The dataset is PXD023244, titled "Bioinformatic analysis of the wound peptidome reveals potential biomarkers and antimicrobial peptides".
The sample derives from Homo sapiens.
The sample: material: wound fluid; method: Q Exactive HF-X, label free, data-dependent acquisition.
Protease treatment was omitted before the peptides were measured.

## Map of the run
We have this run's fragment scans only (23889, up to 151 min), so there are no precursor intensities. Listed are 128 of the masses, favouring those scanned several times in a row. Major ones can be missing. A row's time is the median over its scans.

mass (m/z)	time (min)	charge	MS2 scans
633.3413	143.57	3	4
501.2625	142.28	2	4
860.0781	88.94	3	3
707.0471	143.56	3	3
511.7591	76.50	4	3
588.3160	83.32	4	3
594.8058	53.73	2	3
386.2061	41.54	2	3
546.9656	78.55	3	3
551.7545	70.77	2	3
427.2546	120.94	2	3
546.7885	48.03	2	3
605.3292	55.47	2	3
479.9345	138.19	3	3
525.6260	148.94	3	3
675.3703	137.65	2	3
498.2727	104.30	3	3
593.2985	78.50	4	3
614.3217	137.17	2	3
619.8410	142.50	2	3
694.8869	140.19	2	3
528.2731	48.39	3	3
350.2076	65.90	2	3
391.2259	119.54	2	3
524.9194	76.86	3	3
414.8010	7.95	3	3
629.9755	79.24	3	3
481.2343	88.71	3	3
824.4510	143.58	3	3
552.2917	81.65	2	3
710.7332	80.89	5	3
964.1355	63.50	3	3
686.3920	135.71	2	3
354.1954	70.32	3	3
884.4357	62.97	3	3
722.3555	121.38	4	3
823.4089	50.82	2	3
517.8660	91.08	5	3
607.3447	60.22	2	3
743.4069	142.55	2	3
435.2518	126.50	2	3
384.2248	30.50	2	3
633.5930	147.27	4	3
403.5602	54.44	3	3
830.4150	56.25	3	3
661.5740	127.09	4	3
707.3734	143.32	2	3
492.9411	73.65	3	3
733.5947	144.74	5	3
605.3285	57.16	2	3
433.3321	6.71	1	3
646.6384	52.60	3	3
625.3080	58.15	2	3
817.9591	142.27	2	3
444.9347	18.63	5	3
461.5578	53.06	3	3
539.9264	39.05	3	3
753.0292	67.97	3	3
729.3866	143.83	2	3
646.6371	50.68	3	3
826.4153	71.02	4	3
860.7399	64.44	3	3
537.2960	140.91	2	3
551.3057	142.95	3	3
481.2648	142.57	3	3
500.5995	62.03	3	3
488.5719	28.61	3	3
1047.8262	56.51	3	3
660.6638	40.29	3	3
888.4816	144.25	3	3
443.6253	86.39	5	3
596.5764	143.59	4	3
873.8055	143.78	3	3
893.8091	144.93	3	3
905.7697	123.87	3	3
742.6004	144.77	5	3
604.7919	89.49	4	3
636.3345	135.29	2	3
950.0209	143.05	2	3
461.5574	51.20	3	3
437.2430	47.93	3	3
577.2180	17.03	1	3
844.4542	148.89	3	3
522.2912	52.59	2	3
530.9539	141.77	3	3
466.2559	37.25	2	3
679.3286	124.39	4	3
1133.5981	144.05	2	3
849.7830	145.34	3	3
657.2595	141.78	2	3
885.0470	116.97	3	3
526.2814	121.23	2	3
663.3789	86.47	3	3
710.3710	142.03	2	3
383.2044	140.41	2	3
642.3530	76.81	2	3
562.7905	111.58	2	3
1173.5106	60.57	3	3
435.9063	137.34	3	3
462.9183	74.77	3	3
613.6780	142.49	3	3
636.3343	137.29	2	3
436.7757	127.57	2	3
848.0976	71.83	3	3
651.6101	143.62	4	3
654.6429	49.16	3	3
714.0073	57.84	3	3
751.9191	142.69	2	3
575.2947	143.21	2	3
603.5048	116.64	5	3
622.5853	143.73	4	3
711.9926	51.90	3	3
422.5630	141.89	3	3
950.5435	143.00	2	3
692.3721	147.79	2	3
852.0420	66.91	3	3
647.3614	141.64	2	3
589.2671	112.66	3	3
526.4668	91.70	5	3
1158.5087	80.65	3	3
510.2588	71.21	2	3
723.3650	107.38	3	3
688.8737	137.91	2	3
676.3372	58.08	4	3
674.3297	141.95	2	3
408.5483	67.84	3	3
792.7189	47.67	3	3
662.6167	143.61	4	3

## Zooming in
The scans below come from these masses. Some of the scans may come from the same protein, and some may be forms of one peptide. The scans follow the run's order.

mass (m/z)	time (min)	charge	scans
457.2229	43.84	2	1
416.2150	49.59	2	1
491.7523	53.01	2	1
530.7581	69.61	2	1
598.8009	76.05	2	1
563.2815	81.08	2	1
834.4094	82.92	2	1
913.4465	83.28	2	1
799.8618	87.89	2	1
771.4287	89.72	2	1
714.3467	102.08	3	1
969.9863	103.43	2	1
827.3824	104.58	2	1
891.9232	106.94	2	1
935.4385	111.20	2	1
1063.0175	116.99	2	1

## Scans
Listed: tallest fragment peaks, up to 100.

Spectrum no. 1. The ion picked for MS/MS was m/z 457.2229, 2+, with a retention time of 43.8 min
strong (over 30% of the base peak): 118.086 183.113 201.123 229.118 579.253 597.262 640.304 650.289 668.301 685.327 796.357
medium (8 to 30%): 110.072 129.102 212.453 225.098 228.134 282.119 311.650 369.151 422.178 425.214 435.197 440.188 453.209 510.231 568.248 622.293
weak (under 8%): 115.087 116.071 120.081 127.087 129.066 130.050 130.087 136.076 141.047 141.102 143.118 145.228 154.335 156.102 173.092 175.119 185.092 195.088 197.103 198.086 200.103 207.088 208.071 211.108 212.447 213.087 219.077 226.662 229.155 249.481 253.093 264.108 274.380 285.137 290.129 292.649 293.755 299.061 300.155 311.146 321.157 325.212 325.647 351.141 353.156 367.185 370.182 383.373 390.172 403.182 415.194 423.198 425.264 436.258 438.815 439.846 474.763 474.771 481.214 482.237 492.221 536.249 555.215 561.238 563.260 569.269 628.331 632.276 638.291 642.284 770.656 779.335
Suggested sequence: DLSHGSAQV
Confidence in the match: confident
Other candidates: n/a
Source protein: Hemoglobin subunit alpha (HBA1, P69905) (or a close relative)
Peak labels: 118.086: y1, 685.327: y7, 229.118: b2, 453.209: b4, 510.231: b5, 597.262: b6, 668.301: b7, 796.357: b8, 228.134: y2-H2O, 300.155: y3-NH3, 211.108: b2-H2O, 435.197: b4-H2O, 492.221: b5-H2O, 579.253: b6-H2O, 290.129: b6-H2O++, 650.289: b7-H2O, 325.647: b7-H2O++, 779.335: b8-NH3, 390.172: b8-NH3++, 201.123: a2, 425.214: a4, 482.237: a5, 569.269: a6, 640.304: a7, 195.088: internal HG, 197.103: internal SH-CO, 200.103: internal AQ, 207.088: internal SH-H2O, 225.098: internal SH, 264.108: internal SHG-H2O, 282.119: internal SHG, 353.156: internal HGSA, 369.151: internal SHGS, 110.072: imm(H)

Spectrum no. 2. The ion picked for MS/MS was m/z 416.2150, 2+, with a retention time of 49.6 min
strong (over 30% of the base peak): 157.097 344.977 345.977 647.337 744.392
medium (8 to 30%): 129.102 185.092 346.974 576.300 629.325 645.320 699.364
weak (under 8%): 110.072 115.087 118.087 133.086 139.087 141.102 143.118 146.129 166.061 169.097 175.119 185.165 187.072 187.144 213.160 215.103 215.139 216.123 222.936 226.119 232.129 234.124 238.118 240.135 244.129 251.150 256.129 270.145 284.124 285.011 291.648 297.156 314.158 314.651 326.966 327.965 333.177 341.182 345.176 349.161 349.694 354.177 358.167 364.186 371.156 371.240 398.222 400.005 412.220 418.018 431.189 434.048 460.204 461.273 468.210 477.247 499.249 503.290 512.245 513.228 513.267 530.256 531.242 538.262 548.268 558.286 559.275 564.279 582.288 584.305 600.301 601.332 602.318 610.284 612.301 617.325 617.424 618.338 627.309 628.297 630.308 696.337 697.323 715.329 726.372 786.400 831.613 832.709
Suggested sequence: SPADKTNV
Confidence in the match: confident
Other candidates: n/a
Source protein: Hemoglobin subunit alpha (HBA1, P69905) (or a close relative)
Peak labels: 118.087: y1, 232.129: y2, 333.177: y3, 461.273: y4, 576.300: y5, 647.337: y6, 744.392: y7, 185.092: b2, 256.129: b3, 371.156: b4, 499.249: b5, 600.301: b6, 215.103: y2-NH3, 558.286: y5-H2O, 559.275: y5-NH3, 629.325: y6-H2O, 630.308: y6-NH3, 726.372: y7-H2O, 364.186: y7-NH3++, 238.118: b3-H2O, 582.288: b6-H2O, 291.648: b6-H2O++, 696.337: b7-H2O, 697.323: b7-NH3, 349.161: b7-NH3++, 157.097: a2, 284.124: internal PAD, 345.176: internal DKT, 412.220: internal PADK, 513.267: internal PADKT, 627.309: internal PADKTN

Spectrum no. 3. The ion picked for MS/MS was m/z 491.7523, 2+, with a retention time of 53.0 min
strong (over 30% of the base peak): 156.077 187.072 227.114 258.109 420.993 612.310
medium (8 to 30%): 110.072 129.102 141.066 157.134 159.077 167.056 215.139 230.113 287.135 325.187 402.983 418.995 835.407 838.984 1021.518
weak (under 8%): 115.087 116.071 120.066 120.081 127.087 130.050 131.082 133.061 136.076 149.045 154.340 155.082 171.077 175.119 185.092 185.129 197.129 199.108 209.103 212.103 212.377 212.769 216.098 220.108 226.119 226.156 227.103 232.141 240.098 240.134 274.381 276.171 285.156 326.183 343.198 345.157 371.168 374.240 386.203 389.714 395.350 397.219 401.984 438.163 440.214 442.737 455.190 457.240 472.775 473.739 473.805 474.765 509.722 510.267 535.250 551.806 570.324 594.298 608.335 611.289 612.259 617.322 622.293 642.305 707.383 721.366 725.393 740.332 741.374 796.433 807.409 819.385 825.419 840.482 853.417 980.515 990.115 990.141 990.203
Suggested sequence: ADALTNAVAH
Confidence in the match: confident
Other candidates: n/a
Source protein: Hemoglobin subunit alpha (HBA1, P69905) (or a close relative)
Peak labels: 156.077: y1, 227.114: y2, 326.183: y3, 397.219: y4, 612.310: y6, 725.393: y7, 796.433: y8, 187.072: b2, 258.109: b3, 209.103: y2-H2O, 594.298: y6-H2O, 707.383: y7-H2O, 389.714: y8-H2O++, 240.098: b3-H2O, 159.077: a2, 230.113: a3, 285.156: internal NAV, 287.135: internal TNA, 386.203: internal TNAV, 110.072: imm(H)

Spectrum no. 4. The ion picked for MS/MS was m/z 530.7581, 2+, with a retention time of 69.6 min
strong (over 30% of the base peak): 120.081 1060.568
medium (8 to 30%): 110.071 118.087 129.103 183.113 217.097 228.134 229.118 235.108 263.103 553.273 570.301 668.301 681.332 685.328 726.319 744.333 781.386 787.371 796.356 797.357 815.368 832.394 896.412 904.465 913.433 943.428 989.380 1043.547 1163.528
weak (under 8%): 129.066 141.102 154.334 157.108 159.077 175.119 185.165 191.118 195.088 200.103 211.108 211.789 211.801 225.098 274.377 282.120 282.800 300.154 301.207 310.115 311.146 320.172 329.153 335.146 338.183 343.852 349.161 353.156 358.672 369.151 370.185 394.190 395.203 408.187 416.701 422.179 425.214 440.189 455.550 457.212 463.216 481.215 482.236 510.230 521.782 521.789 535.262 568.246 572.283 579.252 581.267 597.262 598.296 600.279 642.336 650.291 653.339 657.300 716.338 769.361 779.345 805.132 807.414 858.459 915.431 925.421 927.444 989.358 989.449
Against scan 1, this peptide measures about 147.07 Da heavier. Shared peaks include scan 1's y1 and y7. Shifted by that mass: scan 1's b4 to 600.279 (b5 here), b5 to 657.300 (b6 here), b6 to 744.333 (b7 here), b7 to 815.368 (b8 here), b8 to 943.428 (b9 here).
Suggested sequence: FDLSHGSAQV
Confidence in the match: confident
Other candidates: n/a
Source protein: Hemoglobin subunit alpha (HBA1, P69905) (or a close relative)
Peak labels: 118.087: y1, 598.296: y6, 685.328: y7, 913.433: y9, 263.103: b2, 463.216: b4, 600.279: b5, 657.300: b6, 329.153: b6++, 744.333: b7, 815.368: b8, 408.187: b8++, 943.428: b9, 228.134: y2-H2O, 229.118: y2-NH3, 300.154: y3-NH3, 581.267: y6-NH3, 668.301: y7-NH3, 781.386: y8-NH3, 896.412: y9-NH3, 726.319: b7-H2O, 797.357: b8-H2O, 925.421: b9-H2O, 235.108: a2, 572.283: a5, 716.338: a7, 787.371: a8, 915.431: a9, 159.077: internal SA, 195.088: internal HG, 200.103: internal AQ, 225.098: internal SH, 282.120: internal SHG, 320.172: internal LSH-H2O, 338.183: internal LSH, 353.156: internal HGSA, 369.151: internal SHGS, 395.203: internal LSHG, 110.071: imm(H), 120.081: imm(F)

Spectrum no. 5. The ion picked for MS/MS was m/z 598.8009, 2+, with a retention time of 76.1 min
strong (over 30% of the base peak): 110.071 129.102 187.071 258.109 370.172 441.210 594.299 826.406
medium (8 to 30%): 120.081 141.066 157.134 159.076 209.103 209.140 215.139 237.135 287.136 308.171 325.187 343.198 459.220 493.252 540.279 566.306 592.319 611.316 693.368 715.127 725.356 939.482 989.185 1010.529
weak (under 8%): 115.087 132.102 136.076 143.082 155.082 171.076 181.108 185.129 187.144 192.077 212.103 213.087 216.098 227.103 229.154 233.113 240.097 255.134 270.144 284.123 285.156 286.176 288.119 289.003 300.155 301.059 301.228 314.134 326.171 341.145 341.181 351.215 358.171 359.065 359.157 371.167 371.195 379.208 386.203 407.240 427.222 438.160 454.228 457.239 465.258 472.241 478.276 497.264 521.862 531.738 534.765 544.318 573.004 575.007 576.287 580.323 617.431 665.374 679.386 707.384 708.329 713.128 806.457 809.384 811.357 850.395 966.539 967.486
Against scan 3, this peptide measures about 214.10 Da heavier. The peaks in common include scan 3's b2 and b3. Shifted by that mass: scan 3's y1 to 370.172 (y3 here), y2 to 441.210 (y4 here), y3 to 540.279 (y5 here), y4 to 611.316 (y6 here), y6 to 826.406 (y8 here).
Suggested sequence: ADALTNAVAHVD
Confidence in the match: confident
Other candidates: n/a
Source protein: Hemoglobin subunit alpha (HBA1, P69905) (or a close relative)
Peak labels: 233.113: y2, 370.172: y3, 441.210: y4, 540.279: y5, 611.316: y6, 725.356: y7, 826.406: y8, 939.482: y9, 1010.529: y10, 187.071: b2, 258.109: b3, 371.195: b4, 472.241: b5, 708.329: y7-NH3, 809.384: y8-NH3, 240.097: b3-H2O, 454.228: b5-H2O, 159.076: a2, 343.198: a4, 157.134: internal AL-CO, 181.108: internal AH-CO, 185.129: internal AL, 187.144: internal LT-CO, 209.103: internal AH, 209.140: internal HV-CO, 215.139: internal LT, 216.098: internal TN, 237.135: internal HV, 285.156: internal NAV, 286.176: internal ALT, 287.136: internal TNA, 300.155: internal DAL, 308.171: internal VAH, 379.208: internal AVAH, 386.203: internal TNAV, 407.240: internal VAHV, 110.071: imm(H)

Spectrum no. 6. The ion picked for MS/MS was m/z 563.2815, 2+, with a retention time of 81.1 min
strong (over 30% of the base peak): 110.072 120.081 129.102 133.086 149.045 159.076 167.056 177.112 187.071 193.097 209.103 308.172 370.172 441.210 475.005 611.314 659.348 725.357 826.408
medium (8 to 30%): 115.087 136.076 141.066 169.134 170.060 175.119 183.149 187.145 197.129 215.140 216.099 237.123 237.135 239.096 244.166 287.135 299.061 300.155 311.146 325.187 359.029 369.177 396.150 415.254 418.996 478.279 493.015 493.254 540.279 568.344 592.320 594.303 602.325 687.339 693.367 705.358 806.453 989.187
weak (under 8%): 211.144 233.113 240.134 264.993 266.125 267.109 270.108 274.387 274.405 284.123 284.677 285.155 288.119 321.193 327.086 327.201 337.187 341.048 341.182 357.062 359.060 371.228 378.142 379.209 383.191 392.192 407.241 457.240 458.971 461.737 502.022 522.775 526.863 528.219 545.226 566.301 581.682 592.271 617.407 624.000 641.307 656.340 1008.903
Against scan 5, this peptide measures about 71.04 Da lighter. Shared peaks include that scan's y2, y3, y4, y5, y6, y7 and y8. Moved by the same mass: scan 5's b3 to 187.071 (b2 here), b4 to 300.155 (b3 here).
Suggested sequence: DALTNAVAHVD
Confidence in the match: confident
Other candidates: n/a
Source protein: Hemoglobin subunit alpha (HBA1, P69905) (or a close relative)
Peak labels: 233.113: y2, 370.172: y3, 441.210: y4, 540.279: y5, 611.314: y6, 725.357: y7, 826.408: y8, 187.071: b2, 300.155: b3, 461.737: y9-NH3++, 383.191: b4-H2O, 159.076: a2, 285.155: internal NAV, 287.135: internal TNA, 308.172: internal VAH, 379.209: internal AVAH, 407.241: internal VAHV, 110.072: imm(H)

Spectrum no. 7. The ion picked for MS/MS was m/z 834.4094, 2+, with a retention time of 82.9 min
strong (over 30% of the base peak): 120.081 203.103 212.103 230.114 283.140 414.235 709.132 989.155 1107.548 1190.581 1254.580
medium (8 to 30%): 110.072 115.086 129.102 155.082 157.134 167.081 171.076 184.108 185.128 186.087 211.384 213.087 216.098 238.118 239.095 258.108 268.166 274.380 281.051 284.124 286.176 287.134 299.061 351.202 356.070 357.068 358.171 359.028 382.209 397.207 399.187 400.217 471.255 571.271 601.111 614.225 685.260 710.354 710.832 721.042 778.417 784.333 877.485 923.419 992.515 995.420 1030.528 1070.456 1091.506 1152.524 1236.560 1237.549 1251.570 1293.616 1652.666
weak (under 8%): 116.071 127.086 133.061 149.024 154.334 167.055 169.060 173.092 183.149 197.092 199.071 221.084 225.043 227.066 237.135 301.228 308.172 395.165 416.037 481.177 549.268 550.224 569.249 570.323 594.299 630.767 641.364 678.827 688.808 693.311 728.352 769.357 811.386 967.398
Suggested sequence: ALTNAVAHVDDM(ox)PNAL
Confidence in the match: confident
Other candidates: n/a
Source protein: Hemoglobin subunit alpha (HBA1, P69905) (or a close relative)
Peak labels: 414.235: y4, 185.128: b2, 286.176: b3, 400.217: b4, 471.255: b5, 570.323: b6, 641.364: b7, 778.417: b8, 877.485: b9, 992.515: b10, 1107.548: b11, 1254.580: b12, 397.207: y4-NH3, 1251.570: y12-NH3, 268.166: b3-H2O, 382.209: b4-H2O, 1190.581: b12-CH4SO, 1236.560: b12-H2O, 1237.549: b12-NH3, 157.134: a2, 283.140: internal PNA, 287.134: internal TNA, 308.172: internal VAH, 110.072: imm(H)

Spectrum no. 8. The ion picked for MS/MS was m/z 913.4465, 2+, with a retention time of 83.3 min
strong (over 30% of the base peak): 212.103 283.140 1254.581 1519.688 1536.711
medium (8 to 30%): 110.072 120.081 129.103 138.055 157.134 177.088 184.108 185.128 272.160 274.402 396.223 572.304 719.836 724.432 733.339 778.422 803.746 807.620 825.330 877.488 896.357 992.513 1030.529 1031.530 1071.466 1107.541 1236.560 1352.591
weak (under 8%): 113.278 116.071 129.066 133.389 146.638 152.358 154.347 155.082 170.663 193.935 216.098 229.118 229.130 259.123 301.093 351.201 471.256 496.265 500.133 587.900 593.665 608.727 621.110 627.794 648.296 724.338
Against scan 7, this peptide measures about 158.07 Da heavier. The peaks in common include that scan's b2, b5, b8, b9, b10, b11 and b12. Moved by the same mass: that scan's y4 to 572.304 (y6 here).
Suggested sequence: ALTNAVAHVDDM(ox)PNALSA
Confidence in the match: confident
Other candidates: n/a
Source protein: Hemoglobin subunit alpha (HBA1, P69905) (or a close relative)
Peak labels: 177.088: y2, 572.304: y6, 185.128: b2, 471.256: b5, 778.422: b8, 877.488: b9, 992.513: b10, 1107.541: b11, 1254.581: b12, 627.794: b12++, 733.339: b14++, 1536.711: b15, 272.160: y3-H2O, 1236.560: b12-H2O, 724.338: b14-H2O++, 1519.688: b15-NH3, 157.134: a2, 184.108: internal PN-CO, 212.103: internal PN, 216.098: internal TN, 283.140: internal PNA, 396.223: internal PNAL, 110.072: imm(H)

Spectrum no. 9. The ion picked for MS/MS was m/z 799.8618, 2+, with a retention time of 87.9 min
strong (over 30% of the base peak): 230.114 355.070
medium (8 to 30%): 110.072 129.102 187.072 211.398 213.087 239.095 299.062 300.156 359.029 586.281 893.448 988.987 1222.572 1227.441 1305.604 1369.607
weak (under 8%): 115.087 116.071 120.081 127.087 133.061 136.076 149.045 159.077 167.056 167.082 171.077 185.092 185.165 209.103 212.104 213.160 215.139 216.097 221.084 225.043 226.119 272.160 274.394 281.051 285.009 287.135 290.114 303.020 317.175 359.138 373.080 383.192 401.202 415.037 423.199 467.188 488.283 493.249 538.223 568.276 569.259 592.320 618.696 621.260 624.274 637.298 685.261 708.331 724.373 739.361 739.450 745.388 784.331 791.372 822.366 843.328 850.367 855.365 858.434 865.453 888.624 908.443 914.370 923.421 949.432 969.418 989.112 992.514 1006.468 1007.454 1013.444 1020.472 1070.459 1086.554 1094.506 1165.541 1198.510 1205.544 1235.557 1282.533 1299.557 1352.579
Against scan 6, the neutral mass is about 473.16 Da heavier. The peaks in common include scan 6's b2 and b3. Moved by the same mass: that scan's y3 to 843.328 (y7 here), y4 to 914.370 (y8 here), y5 to 1013.444 (y9 here), y7 to 1198.510 (y11 here), y8 to 1299.557 (y12 here).
Suggested sequence: DALTNAVAHVDDM(ox)PN
Confidence in the match: confident
Other candidates: n/a
Source protein: Hemoglobin subunit alpha (HBA1, P69905) (or a close relative)
Peak labels: 133.061: y1, 230.114: y2, 843.328: y7, 914.370: y8, 1013.444: y9, 1198.510: y11, 1299.557: y12, 187.072: b2, 300.156: b3, 401.202: b4, 586.281: b6, 893.448: b9, 992.514: b10, 1222.572: b12, 1369.607: b13, 212.104: y2-H2O, 213.087: y2-NH3, 359.138: y3-H2O, 850.367: y8-CH4SO, 949.432: y9-CH4SO, 1020.472: y10-CH4SO, 1282.533: y12-NH3, 383.192: b4-H2O, 568.276: b6-H2O, 569.259: b6-NH3, 739.361: b8-NH3, 1205.544: b12-NH3, 1305.604: b13-CH4SO, 1352.579: b13-NH3, 159.077: a2, 272.160: a3, 865.453: a9, 209.103: internal AH, 215.139: internal LT, 216.097: internal TN, 287.135: internal TNA, 423.199: internal AHVD, 467.188: internal HVDD, 110.072: imm(H)

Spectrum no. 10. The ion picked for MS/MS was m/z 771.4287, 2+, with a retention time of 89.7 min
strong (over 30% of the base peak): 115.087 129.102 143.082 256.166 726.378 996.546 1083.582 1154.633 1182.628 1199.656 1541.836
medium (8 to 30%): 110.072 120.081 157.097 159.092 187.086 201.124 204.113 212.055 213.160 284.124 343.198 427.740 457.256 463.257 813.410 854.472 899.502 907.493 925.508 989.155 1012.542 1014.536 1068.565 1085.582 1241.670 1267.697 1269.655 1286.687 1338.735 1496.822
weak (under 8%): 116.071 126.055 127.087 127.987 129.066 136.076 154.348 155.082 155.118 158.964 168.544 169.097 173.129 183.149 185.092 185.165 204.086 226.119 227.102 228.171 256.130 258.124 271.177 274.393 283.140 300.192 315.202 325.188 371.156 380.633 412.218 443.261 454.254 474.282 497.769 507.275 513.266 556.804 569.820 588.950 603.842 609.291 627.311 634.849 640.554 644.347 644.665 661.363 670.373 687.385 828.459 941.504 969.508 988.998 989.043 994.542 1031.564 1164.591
Suggested sequence: PADKTNVKAAWGKVG
Confidence in the match: confident
Other candidates: n/a
Source protein: Hemoglobin subunit alpha (HBA1, P69905) (or a close relative)
Peak labels: 687.385: y13++, 169.097: b2, 284.124: b3, 412.218: b4, 513.266: b5, 627.311: b6, 726.378: b7, 854.472: b8, 427.740: b8++, 925.508: b9, 463.257: b9++, 996.546: b10, 1182.628: b11, 157.097: y2-H2O, 343.198: y4-NH3, 907.493: b9-H2O, 454.254: b9-H2O++, 256.130: a3, 1154.633: a11, 1541.836: prec, 271.177: internal KAA, 443.261: internal KTNV, 457.256: internal KAAW, 159.092: imm(W)

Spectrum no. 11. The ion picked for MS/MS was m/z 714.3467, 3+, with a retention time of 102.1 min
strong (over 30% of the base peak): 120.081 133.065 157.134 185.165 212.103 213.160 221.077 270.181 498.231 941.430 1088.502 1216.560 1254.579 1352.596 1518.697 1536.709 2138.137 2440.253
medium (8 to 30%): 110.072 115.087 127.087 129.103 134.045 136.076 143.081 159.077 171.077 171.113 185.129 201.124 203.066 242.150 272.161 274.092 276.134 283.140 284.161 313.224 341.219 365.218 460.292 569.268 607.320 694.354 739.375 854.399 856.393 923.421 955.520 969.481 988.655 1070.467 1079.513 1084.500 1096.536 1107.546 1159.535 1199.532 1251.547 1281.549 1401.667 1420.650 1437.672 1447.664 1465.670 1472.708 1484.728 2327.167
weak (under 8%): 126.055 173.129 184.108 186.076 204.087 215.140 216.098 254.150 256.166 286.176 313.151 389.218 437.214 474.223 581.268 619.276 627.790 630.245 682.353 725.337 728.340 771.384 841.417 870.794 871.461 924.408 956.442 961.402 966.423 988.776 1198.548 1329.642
Compared with scan 8, the neutral mass is about 315.14 Da heavier. Shared peaks include scan 8's b2, b11, b12, b12++ and b15.
Suggested sequence: ALTNAVAHVDDM(ox)PNALSALSD
Confidence in the match: probable
Other candidates: n/a
Source protein: Hemoglobin subunit alpha (HBA1, P69905) (or a close relative)
Peak labels: 134.045: y1, 221.077: y2, 185.129: b2, 286.176: b3, 1107.546: b11, 1254.579: b12, 627.790: b12++, 1465.670: b14, 1536.709: b15, 203.066: y2-H2O, 474.223: y5-H2O, 619.276: b12-NH3++, 1401.667: b14-CH4SO, 1447.664: b14-H2O, 1472.708: b15-CH4SO, 1518.697: b15-H2O, 157.134: a2, 1437.672: a14, 242.150: internal AVA, 254.150: internal ALS-H2O, 272.161: internal ALS, 283.140: internal PNA, 110.072: imm(H)

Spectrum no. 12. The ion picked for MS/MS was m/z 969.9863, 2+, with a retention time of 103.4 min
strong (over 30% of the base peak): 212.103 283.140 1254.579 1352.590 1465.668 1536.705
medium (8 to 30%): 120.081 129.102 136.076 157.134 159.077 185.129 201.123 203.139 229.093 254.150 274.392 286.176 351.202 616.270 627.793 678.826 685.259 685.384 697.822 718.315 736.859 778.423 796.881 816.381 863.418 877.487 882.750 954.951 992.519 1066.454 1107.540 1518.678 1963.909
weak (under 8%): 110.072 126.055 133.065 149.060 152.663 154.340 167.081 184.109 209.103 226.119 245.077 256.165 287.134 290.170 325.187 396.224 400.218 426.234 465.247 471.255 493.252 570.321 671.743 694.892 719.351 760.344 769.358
Against scan 8, this peptide measures about 113.08 Da heavier. Shared peaks include that scan's b5, b8, b9, b10, b11, b12, b12++ and b15. Shifted by that mass: that scan's y2 to 290.170 (y3 here), y6 to 685.384 (y7 here).
Suggested sequence: ALTNAVAHVDDM(ox)PNALSAL
Confidence in the match: confident
Other candidates: n/a
Source protein: Hemoglobin subunit alpha (HBA1, P69905) (or a close relative)
Peak labels: 203.139: y2, 290.170: y3, 685.384: y7, 185.129: b2, 286.176: b3, 400.218: b4, 471.255: b5, 570.321: b6, 778.423: b8, 877.487: b9, 992.519: b10, 1107.540: b11, 1254.579: b12, 627.793: b12++, 1465.668: b14, 1536.705: b15, 1518.678: b15-H2O, 760.344: b15-NH3++, 157.134: a2, 159.077: internal SA, 184.109: internal PN-CO, 201.123: internal LS, 209.103: internal AH, 212.103: internal PN, 283.140: internal PNA, 287.134: internal TNA, 396.224: internal PNAL, 110.072: imm(H)

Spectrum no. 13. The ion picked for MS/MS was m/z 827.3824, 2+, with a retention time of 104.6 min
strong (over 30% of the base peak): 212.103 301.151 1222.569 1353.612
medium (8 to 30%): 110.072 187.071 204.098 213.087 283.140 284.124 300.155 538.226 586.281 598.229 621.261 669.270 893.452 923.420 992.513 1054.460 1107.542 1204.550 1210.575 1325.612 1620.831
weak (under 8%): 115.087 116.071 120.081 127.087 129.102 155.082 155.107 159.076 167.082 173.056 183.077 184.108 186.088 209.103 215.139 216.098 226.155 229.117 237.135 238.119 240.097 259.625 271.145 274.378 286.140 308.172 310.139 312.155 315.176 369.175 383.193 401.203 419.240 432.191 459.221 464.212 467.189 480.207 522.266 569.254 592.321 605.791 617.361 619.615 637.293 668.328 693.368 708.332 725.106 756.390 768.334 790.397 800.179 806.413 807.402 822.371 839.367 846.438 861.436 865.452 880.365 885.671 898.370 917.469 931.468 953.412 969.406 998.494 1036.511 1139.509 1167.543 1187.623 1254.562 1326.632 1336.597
Against scan 6, this peptide measures about 528.20 Da heavier. The peaks in common include that scan's b2 and b3. Moved by the same mass: that scan's y3 to 898.370 (y8 here), y4 to 969.406 (y9 here), y6 to 1139.509 (y11 here).
Suggested sequence: DALTNAVAHVDDMPNA
Confidence in the match: confident
Other candidates: n/a
Source protein: Hemoglobin subunit alpha (HBA1, P69905) (or a close relative)
Peak labels: 204.098: y2, 301.151: y3, 432.191: y4, 898.370: y8, 969.406: y9, 1139.509: y11, 187.071: b2, 300.155: b3, 401.203: b4, 586.281: b6, 756.390: b8, 893.452: b9, 992.513: b10, 1107.542: b11, 1222.569: b12, 1353.612: b13, 186.088: y2-H2O, 283.140: y3-H2O, 284.124: y3-NH3, 880.365: y8-H2O, 383.193: b4-H2O, 569.254: b6-NH3, 668.328: b7-NH3, 1204.550: b12-H2O, 1336.597: b13-NH3, 159.076: a2, 865.452: a9, 1325.612: a13, 184.108: internal PN-CO, 209.103: internal AH, 212.103: internal PN, 215.139: internal LT, 216.098: internal TN, 237.135: internal HV, 308.172: internal VAH, 467.189: internal HVDD, 110.072: imm(H)

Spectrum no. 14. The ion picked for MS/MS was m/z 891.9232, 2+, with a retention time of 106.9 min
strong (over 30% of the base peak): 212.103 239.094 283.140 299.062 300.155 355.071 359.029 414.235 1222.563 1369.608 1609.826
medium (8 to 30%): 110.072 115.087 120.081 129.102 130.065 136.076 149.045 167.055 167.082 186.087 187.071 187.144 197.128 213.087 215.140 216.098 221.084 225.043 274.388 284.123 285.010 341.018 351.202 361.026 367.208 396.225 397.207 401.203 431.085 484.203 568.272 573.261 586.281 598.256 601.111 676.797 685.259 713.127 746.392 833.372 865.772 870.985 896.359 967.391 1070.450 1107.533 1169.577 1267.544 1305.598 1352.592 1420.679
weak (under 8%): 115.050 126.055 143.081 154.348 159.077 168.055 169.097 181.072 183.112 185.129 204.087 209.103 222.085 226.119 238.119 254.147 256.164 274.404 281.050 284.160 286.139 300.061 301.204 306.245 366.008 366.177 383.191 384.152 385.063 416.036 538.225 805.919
Compared with scan 7, this peptide measures about 115.03 Da heavier. The peaks in common include scan 7's y4. Moved by the same mass: that scan's b2 to 300.155 (b3 here), b3 to 401.203 (b4 here), b5 to 586.281 (b6 here), b10 to 1107.533 (b11 here), b11 to 1222.563 (b12 here).
Suggested sequence: DALTNAVAHVDDM(ox)PNAL
Confidence in the match: probable
Other candidates: n/a
Source protein: Hemoglobin subunit alpha (HBA1, P69905) (or a close relative)
Peak labels: 414.235: y4, 187.071: b2, 300.155: b3, 401.203: b4, 586.281: b6, 1107.533: b11, 1222.563: b12, 1369.608: b13, 185.129: y2-H2O, 396.225: y4-H2O, 397.207: y4-NH3, 383.191: b4-H2O, 568.272: b6-H2O, 1305.598: b13-CH4SO, 1352.592: b13-NH3, 676.797: b13-NH3++, 159.077: a2, 283.140: internal PNA, 110.072: imm(H)

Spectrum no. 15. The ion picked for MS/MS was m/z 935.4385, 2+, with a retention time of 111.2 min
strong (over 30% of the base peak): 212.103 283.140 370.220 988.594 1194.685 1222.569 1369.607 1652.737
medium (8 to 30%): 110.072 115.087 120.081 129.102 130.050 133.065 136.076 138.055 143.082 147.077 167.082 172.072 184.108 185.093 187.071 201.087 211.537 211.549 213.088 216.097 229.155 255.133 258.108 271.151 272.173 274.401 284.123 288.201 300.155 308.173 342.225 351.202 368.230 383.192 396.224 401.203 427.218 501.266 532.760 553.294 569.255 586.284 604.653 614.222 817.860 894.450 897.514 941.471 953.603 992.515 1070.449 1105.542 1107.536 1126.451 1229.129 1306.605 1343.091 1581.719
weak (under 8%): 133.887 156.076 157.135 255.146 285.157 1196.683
Compared with scan 14, the neutral mass is about 87.03 Da heavier. The peaks in common include scan 14's b2, b3, b4, b6, b11, b12 and b13. Moved by the same mass: that scan's y4 to 501.266 (y5 here).
Suggested sequence: DALTNAVAHVDDM(ox)PNALS
Confidence in the match: probable
Other candidates: n/a
Source protein: Hemoglobin subunit alpha (HBA1, P69905) (or a close relative)
Peak labels: 501.266: y5, 187.071: b2, 300.155: b3, 401.203: b4, 586.284: b6, 992.515: b10, 1107.536: b11, 1222.569: b12, 1369.607: b13, 383.192: b4-H2O, 569.255: b6-NH3, 817.860: b16-NH3++, 283.140: internal PNA, 285.157: internal NAV, 308.173: internal VAH, 396.224: internal PNAL, 110.072: imm(H)

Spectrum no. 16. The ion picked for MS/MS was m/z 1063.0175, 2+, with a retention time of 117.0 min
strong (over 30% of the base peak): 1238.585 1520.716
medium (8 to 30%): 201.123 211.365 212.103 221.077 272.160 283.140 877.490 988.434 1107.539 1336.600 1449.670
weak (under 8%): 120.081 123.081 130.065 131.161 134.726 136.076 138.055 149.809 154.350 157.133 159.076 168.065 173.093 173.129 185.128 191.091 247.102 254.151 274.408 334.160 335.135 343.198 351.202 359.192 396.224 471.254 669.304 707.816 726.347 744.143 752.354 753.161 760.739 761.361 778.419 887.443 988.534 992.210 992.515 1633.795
Compared with scan 11, this peptide measures about 16.00 Da lighter. The peaks in common include that scan's b2, b11 and y2. Shifted by that mass: that scan's b12 to 1238.585, b14 to 1449.670, b15 to 1520.716.
Suggested sequence: ALTNAVAHVDDMPNALSALSD
Confidence in the match: confident
Other candidates: n/a
Source protein: Hemoglobin subunit alpha (HBA1, P69905) (or a close relative)
Peak labels: 221.077: y2, 334.160: y3, 887.443: y9, 185.128: b2, 471.254: b5, 778.419: b8, 877.490: b9, 992.515: b10, 1107.539: b11, 1238.585: b12, 1449.670: b14, 1520.716: b15, 1633.795: b16, 752.354: b15-NH3++, 157.133: a2, 159.076: internal SA, 173.129: internal LS-CO, 201.123: internal LS, 212.103: internal PN, 254.151: internal ALS-H2O, 272.160: internal ALS, 283.140: internal PNA, 343.198: internal ALSA, 359.192: internal SALS, 396.224: internal PNAL

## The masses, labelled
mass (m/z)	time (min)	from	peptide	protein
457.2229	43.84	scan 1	DLSHGSAQV	HBA1 (or a close relative)
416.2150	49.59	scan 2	SPADKTNV	HBA1 (or a close relative)
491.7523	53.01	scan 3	ADALTNAVAH	HBA1 (or a close relative)
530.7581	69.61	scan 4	FDLSHGSAQV	HBA1 (or a close relative)
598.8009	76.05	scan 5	ADALTNAVAHVD	HBA1 (or a close relative)
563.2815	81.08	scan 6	DALTNAVAHVD	HBA1 (or a close relative)
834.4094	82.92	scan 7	ALTNAVAHVDDM(ox)PNAL	HBA1 (or a close relative)
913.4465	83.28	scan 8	ALTNAVAHVDDM(ox)PNALSA	HBA1 (or a close relative)
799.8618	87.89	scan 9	DALTNAVAHVDDM(ox)PN	HBA1 (or a close relative)
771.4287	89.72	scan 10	PADKTNVKAAWGKVG	HBA1 (or a close relative)
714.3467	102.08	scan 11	ALTNAVAHVDDM(ox)PNALSALSD	HBA1 (or a close relative)
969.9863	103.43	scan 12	ALTNAVAHVDDM(ox)PNALSAL	HBA1 (or a close relative)
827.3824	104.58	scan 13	DALTNAVAHVDDMPNA	HBA1 (or a close relative)
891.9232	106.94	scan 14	DALTNAVAHVDDM(ox)PNAL	HBA1 (or a close relative)
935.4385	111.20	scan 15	DALTNAVAHVDDM(ox)PNALS	HBA1 (or a close relative)
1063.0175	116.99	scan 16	ALTNAVAHVDDMPNALSALSD	HBA1 (or a close relative)

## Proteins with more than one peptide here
- Scans 1, 2, 3, 4, 5, 6, 7, 8, 9, 10, 11, 12, 13, 14, 15 and 16: 15 peptides of Hemoglobin subunit alpha (HBA1, P69905). These scans cover residues 4-19, 47-56 and 64-86 of its 142 residues.